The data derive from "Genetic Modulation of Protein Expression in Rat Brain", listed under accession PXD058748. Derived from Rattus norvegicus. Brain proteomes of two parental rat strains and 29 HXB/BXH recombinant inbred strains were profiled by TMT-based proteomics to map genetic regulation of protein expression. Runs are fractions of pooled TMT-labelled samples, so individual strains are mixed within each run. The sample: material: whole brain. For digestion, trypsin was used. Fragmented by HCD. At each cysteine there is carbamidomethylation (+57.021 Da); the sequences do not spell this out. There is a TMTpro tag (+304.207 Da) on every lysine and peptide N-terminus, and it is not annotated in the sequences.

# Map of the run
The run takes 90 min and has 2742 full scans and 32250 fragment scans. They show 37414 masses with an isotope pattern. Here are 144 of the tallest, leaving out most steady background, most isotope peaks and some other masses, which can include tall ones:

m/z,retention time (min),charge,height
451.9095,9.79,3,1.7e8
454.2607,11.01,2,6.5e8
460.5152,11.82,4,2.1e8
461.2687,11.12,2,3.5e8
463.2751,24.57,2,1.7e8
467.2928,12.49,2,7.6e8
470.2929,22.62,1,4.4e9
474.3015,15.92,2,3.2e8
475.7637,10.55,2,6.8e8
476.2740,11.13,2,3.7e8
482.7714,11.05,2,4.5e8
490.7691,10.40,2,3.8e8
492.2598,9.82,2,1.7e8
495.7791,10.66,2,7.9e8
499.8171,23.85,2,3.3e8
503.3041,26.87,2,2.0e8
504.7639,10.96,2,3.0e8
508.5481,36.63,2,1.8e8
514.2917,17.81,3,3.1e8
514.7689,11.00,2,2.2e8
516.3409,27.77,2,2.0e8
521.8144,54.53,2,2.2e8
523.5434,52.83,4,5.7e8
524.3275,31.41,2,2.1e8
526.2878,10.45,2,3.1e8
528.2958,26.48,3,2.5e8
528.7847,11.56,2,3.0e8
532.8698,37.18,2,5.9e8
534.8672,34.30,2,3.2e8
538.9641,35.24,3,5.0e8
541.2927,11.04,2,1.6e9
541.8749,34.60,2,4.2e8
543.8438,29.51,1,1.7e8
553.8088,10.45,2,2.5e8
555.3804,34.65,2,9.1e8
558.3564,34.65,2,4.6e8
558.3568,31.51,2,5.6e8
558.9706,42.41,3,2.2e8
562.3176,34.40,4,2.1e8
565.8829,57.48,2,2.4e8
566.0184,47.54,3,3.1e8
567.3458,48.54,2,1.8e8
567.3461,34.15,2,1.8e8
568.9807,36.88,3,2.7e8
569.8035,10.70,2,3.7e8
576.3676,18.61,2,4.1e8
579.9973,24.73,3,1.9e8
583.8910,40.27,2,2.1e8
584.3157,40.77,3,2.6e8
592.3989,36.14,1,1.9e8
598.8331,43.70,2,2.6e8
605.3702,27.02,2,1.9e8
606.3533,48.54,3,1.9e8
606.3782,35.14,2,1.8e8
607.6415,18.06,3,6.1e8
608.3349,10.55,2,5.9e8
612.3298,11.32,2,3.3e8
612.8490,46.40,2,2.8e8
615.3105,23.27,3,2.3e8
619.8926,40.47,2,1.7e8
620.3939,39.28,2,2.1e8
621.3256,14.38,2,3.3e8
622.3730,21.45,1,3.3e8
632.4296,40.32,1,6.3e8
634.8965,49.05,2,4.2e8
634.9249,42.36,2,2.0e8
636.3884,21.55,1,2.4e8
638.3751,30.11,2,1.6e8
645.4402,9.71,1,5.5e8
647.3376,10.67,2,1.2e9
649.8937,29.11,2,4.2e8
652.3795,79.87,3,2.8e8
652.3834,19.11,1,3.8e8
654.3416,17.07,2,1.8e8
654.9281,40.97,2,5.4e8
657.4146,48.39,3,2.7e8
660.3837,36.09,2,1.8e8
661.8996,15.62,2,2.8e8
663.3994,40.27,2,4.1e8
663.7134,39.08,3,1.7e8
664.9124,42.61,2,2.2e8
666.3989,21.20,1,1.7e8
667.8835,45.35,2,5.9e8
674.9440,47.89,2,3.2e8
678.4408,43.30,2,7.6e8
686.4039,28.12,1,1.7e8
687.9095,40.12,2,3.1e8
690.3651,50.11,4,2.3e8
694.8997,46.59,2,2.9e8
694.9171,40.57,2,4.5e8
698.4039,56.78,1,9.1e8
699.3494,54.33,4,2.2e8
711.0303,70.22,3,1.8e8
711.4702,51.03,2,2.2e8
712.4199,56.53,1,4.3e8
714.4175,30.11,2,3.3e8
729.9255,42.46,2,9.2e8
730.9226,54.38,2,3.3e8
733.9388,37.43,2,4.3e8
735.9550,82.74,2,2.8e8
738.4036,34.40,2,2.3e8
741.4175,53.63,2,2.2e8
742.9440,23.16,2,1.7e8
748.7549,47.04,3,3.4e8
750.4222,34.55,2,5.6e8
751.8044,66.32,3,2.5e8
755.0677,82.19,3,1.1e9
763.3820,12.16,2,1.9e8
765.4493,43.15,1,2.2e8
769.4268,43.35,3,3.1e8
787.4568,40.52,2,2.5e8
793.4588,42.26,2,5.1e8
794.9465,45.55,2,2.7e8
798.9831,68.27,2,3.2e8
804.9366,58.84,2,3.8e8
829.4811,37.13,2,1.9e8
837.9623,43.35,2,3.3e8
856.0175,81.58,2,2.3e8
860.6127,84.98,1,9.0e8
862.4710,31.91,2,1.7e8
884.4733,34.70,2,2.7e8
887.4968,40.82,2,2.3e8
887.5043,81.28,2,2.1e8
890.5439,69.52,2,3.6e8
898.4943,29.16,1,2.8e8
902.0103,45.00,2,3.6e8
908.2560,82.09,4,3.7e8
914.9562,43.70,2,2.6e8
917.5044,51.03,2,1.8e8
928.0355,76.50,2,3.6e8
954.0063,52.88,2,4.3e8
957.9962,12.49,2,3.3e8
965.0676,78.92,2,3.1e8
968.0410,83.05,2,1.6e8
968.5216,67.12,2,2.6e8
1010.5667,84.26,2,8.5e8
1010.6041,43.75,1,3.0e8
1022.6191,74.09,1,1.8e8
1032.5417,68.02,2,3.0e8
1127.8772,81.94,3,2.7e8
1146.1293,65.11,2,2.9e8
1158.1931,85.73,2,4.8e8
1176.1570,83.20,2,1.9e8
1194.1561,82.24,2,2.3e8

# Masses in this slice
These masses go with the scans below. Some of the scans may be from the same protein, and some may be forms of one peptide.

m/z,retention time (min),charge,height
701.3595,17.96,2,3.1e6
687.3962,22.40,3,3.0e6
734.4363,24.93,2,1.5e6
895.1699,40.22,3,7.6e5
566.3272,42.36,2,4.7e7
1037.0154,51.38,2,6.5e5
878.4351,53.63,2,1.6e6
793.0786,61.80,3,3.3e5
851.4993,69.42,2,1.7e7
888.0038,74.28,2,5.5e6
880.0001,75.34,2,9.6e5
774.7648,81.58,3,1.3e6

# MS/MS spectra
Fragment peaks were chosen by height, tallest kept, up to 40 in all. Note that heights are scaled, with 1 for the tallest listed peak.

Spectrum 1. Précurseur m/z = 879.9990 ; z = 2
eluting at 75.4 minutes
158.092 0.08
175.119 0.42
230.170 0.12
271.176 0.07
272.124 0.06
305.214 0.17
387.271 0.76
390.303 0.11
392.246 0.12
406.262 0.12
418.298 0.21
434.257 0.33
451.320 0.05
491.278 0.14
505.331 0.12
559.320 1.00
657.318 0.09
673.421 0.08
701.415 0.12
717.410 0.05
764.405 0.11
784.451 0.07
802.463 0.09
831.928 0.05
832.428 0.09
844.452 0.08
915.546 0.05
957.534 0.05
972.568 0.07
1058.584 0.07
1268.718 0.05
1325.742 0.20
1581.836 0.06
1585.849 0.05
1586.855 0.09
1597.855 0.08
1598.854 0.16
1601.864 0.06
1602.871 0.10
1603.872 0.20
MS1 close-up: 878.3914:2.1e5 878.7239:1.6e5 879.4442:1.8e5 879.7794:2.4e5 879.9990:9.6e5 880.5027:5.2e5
Interpretation: EGPLTLGLDGDVLR
Match confidence: 99%
Source protein: Proton-associated sugar transporter A (Slc45a1, Q8K4S3)
Interpreted peaks: {"y1": 175.119, "y3": 387.271, "y5": 559.320, "y8": 844.452, "y9": 957.534, "y10": 1058.584, "y12": 1268.718, "y13": 1325.742, "b1": 434.257, "b2": 491.278, "b4": 701.415, "b5": 802.463, "b6": 915.546, "b7": 972.568, "y1-NH3": 158.092, "y2-NH3": 271.176, "y6-NH3": 657.318, "b5-H2O": 784.451, "a1": 406.262, "a4": 673.421, "internal GDV": 272.124, "tag ion": 305.214}

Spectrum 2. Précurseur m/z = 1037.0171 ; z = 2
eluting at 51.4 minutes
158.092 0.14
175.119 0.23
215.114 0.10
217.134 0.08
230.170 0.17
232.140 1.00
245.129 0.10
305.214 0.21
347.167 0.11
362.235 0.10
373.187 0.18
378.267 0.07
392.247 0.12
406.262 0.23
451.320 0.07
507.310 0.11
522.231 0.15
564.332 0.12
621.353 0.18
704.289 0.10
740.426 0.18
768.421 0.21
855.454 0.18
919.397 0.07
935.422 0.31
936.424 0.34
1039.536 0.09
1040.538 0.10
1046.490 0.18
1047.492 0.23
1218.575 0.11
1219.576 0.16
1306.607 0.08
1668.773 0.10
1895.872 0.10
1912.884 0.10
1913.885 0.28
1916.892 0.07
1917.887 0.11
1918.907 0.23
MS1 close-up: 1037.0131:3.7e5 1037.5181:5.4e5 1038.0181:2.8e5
Interpretation: TTGGFSPSVPFQSEDGR
Match confidence: 99%
Source protein: Bridge-like lipid transfer protein family member 1 (Bltp1, F1LVK0)
Interpreted peaks: {"y1": 175.119, "y2": 232.140, "y3": 347.167, "y8": 935.422, "y11": 1218.575, "b1": 406.262, "b2": 507.310, "b3": 564.332, "b4": 621.353, "b5": 768.421, "b6": 855.454, "b8": 1039.536, "y1-NH3": 158.092, "y2-NH3": 215.114, "a1": 378.267, "a5": 740.426, "internal PF-CO": 217.134, "internal PF": 245.129, "internal PFQ": 373.187, "internal PFQSED": 704.289, "tag ion": 305.214, "y8 isotope": 936.424, "b8 isotope": 1040.538, "y11 isotope": 1219.576}

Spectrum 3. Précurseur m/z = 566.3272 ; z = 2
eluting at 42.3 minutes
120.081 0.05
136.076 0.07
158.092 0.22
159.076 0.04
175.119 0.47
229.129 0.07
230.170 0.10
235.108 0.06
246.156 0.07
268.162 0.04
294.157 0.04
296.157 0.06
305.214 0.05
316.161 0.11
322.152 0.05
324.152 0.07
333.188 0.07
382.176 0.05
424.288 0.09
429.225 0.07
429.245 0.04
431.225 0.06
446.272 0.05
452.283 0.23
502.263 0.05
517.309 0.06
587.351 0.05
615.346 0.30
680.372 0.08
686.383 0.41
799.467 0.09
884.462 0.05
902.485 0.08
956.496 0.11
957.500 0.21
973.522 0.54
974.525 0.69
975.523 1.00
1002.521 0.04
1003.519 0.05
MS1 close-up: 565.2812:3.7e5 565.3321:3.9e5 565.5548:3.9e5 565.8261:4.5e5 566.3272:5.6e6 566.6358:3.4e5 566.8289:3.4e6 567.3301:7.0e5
Interpretation: FYALSAR
Match confidence: 99%
Source protein: Calreticulin (Calr, P18418)
Interpreted peaks: {"y1": 175.119, "y2": 246.156, "y3": 333.188, "y4": 446.272, "y5": 517.309, "y6": 680.372, "b1": 452.283, "b2": 615.346, "b3": 686.383, "b4": 799.467, "y1-NH3": 158.092, "y2-NH3": 229.129, "y3-NH3": 316.161, "y4-NH3": 429.245, "a1": 424.288, "a2": 587.351, "internal SA": 159.076, "internal YA": 235.108, "imm(F)": 120.081, "imm(Y)": 136.076, "tag ion": 305.214}

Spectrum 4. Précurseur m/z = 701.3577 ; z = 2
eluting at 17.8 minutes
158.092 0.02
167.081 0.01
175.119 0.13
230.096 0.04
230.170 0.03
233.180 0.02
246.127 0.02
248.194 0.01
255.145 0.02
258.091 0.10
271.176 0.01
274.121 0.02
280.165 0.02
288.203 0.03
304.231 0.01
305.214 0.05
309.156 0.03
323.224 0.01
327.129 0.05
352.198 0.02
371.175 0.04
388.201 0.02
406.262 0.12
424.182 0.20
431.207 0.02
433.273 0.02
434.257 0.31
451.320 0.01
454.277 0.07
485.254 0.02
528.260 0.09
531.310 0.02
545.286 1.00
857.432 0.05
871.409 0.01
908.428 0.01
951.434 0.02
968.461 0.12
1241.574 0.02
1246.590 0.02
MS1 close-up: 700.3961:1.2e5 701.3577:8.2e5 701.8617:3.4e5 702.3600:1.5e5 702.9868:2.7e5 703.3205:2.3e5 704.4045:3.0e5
Interpretation: EPPNDPCLR
Match confidence: 99%
Source protein: Cytoplasmic FMR1-interacting protein (Cyfip2, A0A0G2JT63)
Interpreted peaks: {"y1": 175.119, "y2": 288.203, "y4": 545.286, "y7": 871.409, "y8": 968.461, "b1": 434.257, "b2": 531.310, "b5": 857.432, "y1-NH3": 158.092, "y2-NH3": 271.176, "y3-NH3": 431.207, "y4-NH3": 528.260, "y8-NH3": 951.434, "a1": 406.262, "internal PC-CO": 230.096, "internal CL-CO": 246.127, "internal PC": 258.091, "internal CL": 274.121, "internal PPN": 309.156, "internal PND": 327.129, "internal PCL": 371.175, "internal PPND": 424.182, "tag ion": 305.214}

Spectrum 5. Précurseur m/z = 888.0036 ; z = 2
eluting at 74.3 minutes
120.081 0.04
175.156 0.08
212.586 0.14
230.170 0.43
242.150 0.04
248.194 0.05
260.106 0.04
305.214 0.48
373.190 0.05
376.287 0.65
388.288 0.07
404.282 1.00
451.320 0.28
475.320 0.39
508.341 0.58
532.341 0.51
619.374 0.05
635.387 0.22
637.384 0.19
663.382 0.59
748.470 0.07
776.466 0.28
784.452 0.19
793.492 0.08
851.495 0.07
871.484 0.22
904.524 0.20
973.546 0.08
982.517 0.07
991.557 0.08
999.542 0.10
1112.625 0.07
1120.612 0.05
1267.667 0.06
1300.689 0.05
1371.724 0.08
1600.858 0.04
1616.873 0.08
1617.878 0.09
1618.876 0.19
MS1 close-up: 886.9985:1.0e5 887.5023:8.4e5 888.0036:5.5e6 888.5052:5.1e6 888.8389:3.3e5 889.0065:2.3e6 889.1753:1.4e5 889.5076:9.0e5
Interpretation: VAGMLQSFEGK
Match confidence: 99%
Source protein: NADH-ubiquinone oxidoreductase 75 kDa subunit, mitochondrial (Ndufs1, Q66HF1)
Interpreted peaks: {"y1": 451.320, "y2": 508.341, "y3": 637.384, "y4": 784.452, "y5": 871.484, "y6": 999.542, "y7": 1112.625, "y9": 1300.689, "y10": 1371.724, "b1": 404.282, "b2": 475.320, "b3": 532.341, "b4": 663.382, "b5": 776.466, "b6": 904.524, "b7": 991.557, "b9": 1267.667, "y3-H2O": 619.374, "y6-NH3": 982.517, "b7-H2O": 973.546, "b8-H2O": 1120.612, "a1": 376.287, "a4": 635.387, "a5": 748.470, "internal LQ": 242.150, "internal AGM": 260.106, "internal MLQ": 373.190, "imm(F)": 120.081, "tag ion": 305.214}

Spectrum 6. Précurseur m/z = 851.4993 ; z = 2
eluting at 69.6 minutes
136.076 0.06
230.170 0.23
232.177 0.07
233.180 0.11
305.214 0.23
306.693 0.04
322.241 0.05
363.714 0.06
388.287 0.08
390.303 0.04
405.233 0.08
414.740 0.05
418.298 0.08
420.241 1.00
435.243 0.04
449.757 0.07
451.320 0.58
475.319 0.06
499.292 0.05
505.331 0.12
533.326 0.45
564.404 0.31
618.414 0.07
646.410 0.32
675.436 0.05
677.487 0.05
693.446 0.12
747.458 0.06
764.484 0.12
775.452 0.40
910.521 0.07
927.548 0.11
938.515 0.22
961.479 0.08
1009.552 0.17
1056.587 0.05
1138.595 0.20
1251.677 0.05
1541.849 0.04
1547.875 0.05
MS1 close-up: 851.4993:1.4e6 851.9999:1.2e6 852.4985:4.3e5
Interpretation: DIIEYAELK
Match confidence: 99%
Source protein: Cytoplasmic FMR1-interacting protein (Cyfip2, A0A0G2JT63)
Interpreted peaks: {"y1": 451.320, "y2": 564.404, "y3": 693.446, "y4": 764.484, "y5": 927.548, "y6": 1056.587, "b1": 420.241, "b2": 533.326, "b3": 646.410, "b4": 775.452, "b5": 938.515, "b6": 1009.552, "b7": 1138.595, "b8": 1251.677, "y3-H2O": 675.436, "y4-NH3": 747.458, "y5-NH3": 910.521, "a2": 505.331, "a3": 618.414, "imm(Y)": 136.076, "tag ion": 305.214}

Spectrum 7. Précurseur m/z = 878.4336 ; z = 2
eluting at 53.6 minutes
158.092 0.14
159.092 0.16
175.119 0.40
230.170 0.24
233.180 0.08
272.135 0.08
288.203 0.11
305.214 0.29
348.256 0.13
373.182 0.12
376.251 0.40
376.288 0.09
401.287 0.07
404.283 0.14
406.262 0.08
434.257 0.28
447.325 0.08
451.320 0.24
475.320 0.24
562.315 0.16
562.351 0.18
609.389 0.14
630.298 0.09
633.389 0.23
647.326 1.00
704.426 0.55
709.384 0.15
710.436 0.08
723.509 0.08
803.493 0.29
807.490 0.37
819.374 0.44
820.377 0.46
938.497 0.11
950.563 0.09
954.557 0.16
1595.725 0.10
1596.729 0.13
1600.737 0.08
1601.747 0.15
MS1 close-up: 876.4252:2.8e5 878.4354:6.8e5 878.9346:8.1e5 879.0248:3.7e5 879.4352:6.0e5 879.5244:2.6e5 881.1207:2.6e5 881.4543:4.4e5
Interpretation: EQFLDGDAWTNR
Match confidence: 99%
Source protein: Calreticulin (Calr, P18418)
Interpreted peaks: {"y1": 175.119, "y5": 647.326, "y7": 819.374, "b1": 434.257, "b2": 562.315, "b3": 709.384, "y1-NH3": 158.092, "y2-NH3": 272.135, "y3-NH3": 373.182, "y5-NH3": 630.298, "a1": 406.262, "imm(W)": 159.092, "tag ion": 305.214, "y7 isotope": 820.377}

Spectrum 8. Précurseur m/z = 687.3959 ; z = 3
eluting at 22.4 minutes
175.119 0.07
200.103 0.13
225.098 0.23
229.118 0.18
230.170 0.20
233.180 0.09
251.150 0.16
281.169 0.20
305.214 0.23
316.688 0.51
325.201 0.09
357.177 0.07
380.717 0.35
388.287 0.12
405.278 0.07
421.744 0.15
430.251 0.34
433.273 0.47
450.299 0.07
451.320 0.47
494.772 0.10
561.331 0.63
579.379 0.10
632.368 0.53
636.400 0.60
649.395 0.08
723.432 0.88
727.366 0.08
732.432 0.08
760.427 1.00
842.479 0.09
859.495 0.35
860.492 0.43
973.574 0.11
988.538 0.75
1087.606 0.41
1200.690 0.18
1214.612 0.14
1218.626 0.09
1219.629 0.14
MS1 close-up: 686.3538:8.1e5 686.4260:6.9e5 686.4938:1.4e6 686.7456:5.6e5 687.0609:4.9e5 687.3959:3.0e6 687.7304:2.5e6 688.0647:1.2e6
Interpretation: QQAQVEVIHSGQK
Match confidence: 99%
Source protein: Vacuolar protein sorting 13 homolog C (Vps13c, A0A8I5ZMR7)
Interpreted peaks: {"y1": 451.320, "y2": 579.379, "y3": 636.400, "y4": 723.432, "y5": 860.492, "y6": 973.574, "b1": 433.273, "b2": 561.331, "b3": 632.368, "b4": 760.427, "b5": 859.495, "b6": 988.538, "b7": 1087.606, "b8": 1200.690, "y5-H2O^2+": 421.744, "a1": 405.278, "a4": 732.432, "internal QA": 200.103, "internal HS": 225.098, "internal VE": 229.118, "internal IH": 251.150, "internal QVE": 357.177, "tag ion": 305.214}

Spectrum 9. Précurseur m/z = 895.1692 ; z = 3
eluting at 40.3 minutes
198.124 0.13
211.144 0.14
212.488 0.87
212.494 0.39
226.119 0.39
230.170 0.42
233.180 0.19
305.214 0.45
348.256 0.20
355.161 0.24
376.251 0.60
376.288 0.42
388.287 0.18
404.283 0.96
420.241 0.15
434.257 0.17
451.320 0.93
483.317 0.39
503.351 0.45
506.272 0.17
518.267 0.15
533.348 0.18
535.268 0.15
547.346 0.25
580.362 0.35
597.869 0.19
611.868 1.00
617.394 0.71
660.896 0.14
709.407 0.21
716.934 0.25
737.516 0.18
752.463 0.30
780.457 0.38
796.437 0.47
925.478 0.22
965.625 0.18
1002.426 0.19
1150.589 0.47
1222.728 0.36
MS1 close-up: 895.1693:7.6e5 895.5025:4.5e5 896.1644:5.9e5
Interpretation: KIDGAEPLTPQESEEK
Match confidence: 99%
Source protein: SWI/SNF related, matrix associated, actin dependent regulator of chromatin, subfamily a, member 1 (Smarca1, A0A8I5YCJ3)
Interpreted peaks: {"y1": 451.320, "y2": 580.362, "y3": 709.407, "y4": 796.437, "y5": 925.478, "y7": 1150.589, "b1": 737.516, "b3": 965.625, "b3^2+": 483.317, "b5^2+": 547.346, "b6": 1222.728, "b6^2+": 611.868, "b8^2+": 716.934, "y6-H2O^2+": 518.267, "internal PQE": 355.161, "tag ion": 305.214}

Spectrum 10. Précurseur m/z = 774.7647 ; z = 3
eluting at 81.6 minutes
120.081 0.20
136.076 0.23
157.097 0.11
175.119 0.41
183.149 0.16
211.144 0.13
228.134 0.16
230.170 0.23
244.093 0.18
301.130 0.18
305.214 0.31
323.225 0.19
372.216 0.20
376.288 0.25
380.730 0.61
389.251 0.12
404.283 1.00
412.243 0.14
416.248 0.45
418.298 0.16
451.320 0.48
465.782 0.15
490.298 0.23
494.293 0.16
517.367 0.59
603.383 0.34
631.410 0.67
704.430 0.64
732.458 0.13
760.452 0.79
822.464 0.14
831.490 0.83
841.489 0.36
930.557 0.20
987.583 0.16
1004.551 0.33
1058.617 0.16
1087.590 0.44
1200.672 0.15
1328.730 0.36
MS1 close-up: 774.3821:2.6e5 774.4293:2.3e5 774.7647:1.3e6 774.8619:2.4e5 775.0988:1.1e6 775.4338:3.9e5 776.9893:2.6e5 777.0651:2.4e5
Interpretation: VLNEAVGALM(ox)YHTITLTR
Match confidence: 99%
Source protein: C-terminal-binding protein 1 (Ctbp1, Q9Z2F5)
Interpreted peaks: {"y1": 175.119, "y3": 389.251, "y4": 490.298, "y5": 603.383, "y6": 704.430, "y7": 841.489, "y8": 1004.551, "b1": 404.283, "b2": 517.367, "b3": 631.410, "b4": 760.452, "b5": 831.490, "b6": 930.557, "b7": 987.583, "b8": 1058.617, "y7-H2O^2+": 412.243, "y9-CH4SO": 1087.590, "y10-CH4SO": 1200.672, "y12-CH4SO": 1328.730, "a1": 376.288, "a4": 732.458, "internal VG": 157.097, "internal LN": 228.134, "internal NE": 244.093, "internal YH": 301.130, "imm(Y)": 136.076, "tag ion": 305.214}

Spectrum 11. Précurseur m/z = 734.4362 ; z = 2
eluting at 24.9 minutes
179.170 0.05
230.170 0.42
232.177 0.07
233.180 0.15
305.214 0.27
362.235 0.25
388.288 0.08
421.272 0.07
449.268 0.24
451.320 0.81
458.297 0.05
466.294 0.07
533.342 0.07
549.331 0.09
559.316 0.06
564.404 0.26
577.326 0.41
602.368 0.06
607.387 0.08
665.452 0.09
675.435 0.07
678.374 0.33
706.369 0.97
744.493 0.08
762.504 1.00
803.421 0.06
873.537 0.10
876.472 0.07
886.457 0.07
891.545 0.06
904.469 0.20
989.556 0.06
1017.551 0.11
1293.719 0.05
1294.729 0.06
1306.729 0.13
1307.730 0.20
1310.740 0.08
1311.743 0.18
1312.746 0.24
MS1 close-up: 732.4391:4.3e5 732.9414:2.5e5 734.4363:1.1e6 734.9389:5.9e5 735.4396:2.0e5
Interpretation: GSQEPTLK
Match confidence: 99%
Source protein: F-actin monooxygenase (Mical3, A0A8I6A4K7)
Interpreted peaks: {"y1": 451.320, "y2": 564.404, "y3": 665.452, "y4": 762.504, "y5": 891.545, "b1": 362.235, "b2": 449.268, "b3": 577.326, "b4": 706.369, "b5": 803.421, "b6": 904.469, "b7": 1017.551, "y4-H2O": 744.493, "y5-H2O": 873.537, "b3-H2O": 559.316, "b6-H2O": 886.457, "a2": 421.272, "a3": 549.331, "a4": 678.374, "a6": 876.472, "a7": 989.556, "tag ion": 305.214}

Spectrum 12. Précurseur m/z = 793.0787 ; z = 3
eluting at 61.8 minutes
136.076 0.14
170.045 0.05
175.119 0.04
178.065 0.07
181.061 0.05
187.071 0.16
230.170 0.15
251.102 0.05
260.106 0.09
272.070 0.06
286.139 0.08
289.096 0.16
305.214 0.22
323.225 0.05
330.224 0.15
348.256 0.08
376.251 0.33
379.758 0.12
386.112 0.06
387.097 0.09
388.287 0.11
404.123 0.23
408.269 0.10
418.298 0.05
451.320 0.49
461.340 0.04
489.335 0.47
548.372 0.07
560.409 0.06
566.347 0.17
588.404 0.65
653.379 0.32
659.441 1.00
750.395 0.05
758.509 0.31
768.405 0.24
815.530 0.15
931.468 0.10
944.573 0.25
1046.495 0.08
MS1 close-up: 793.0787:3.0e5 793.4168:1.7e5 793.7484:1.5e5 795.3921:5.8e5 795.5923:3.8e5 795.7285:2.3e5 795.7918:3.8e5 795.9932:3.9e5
Interpretation: ALVAVGEVCQDYDSDK
Match confidence: 99%
Source protein: Copine-7 (Cpne7, H1UBN0)
Interpreted peaks: {"y1": 451.320, "y2": 566.347, "y3": 653.379, "y4": 768.405, "y5": 931.468, "y6": 1046.495, "b1": 376.251, "b2": 489.335, "b3": 588.404, "b4": 659.441, "b5": 758.509, "b6": 815.530, "b7": 944.573, "y4-H2O": 750.395, "a1": 348.256, "a2": 461.340, "a3": 560.409, "internal GE": 187.071, "internal VC": 260.106, "internal VGE": 286.139, "internal CQ": 289.096, "internal CQD": 404.123, "imm(Y)": 136.076, "tag ion": 305.214}

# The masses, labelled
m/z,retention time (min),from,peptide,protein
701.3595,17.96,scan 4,EPPNDPCLR,Cyfip2
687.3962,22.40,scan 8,QQAQVEVIHSGQK,Vps13c
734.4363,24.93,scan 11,GSQEPTLK,Mical3
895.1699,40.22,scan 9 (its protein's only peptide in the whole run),KIDGAEPLTPQESEEK,Smarca1 (rests on one peptide)
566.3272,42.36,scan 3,FYALSAR,Calr
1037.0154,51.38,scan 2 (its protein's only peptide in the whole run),TTGGFSPSVPFQSEDGR,Bltp1 (rests on one peptide)
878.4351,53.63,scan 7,EQFLDGDAWTNR,Calr
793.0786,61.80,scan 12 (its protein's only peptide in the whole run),ALVAVGEVCQDYDSDK,Cpne7 (rests on one peptide)
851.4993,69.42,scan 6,DIIEYAELK,Cyfip2
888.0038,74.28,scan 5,VAGMLQSFEGK,Ndufs1
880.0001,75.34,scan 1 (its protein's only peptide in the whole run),EGPLTLGLDGDVLR,Slc45a1 (rests on one peptide)
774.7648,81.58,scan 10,VLNEAVGALM(ox)YHTITLTR,Ctbp1

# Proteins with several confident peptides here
- Scans 3 and 7: 2 peptides of Calreticulin (Calr, P18418). These scans cover residues 25-36 and 74-80 of its 416 residues.
- Scans 4 and 6: 2 peptides of Cytoplasmic FMR1-interacting protein (Cyfip2, A0A0G2JT63). These scans cover residues 525-533 and 1006-1014 of its 1278 residues.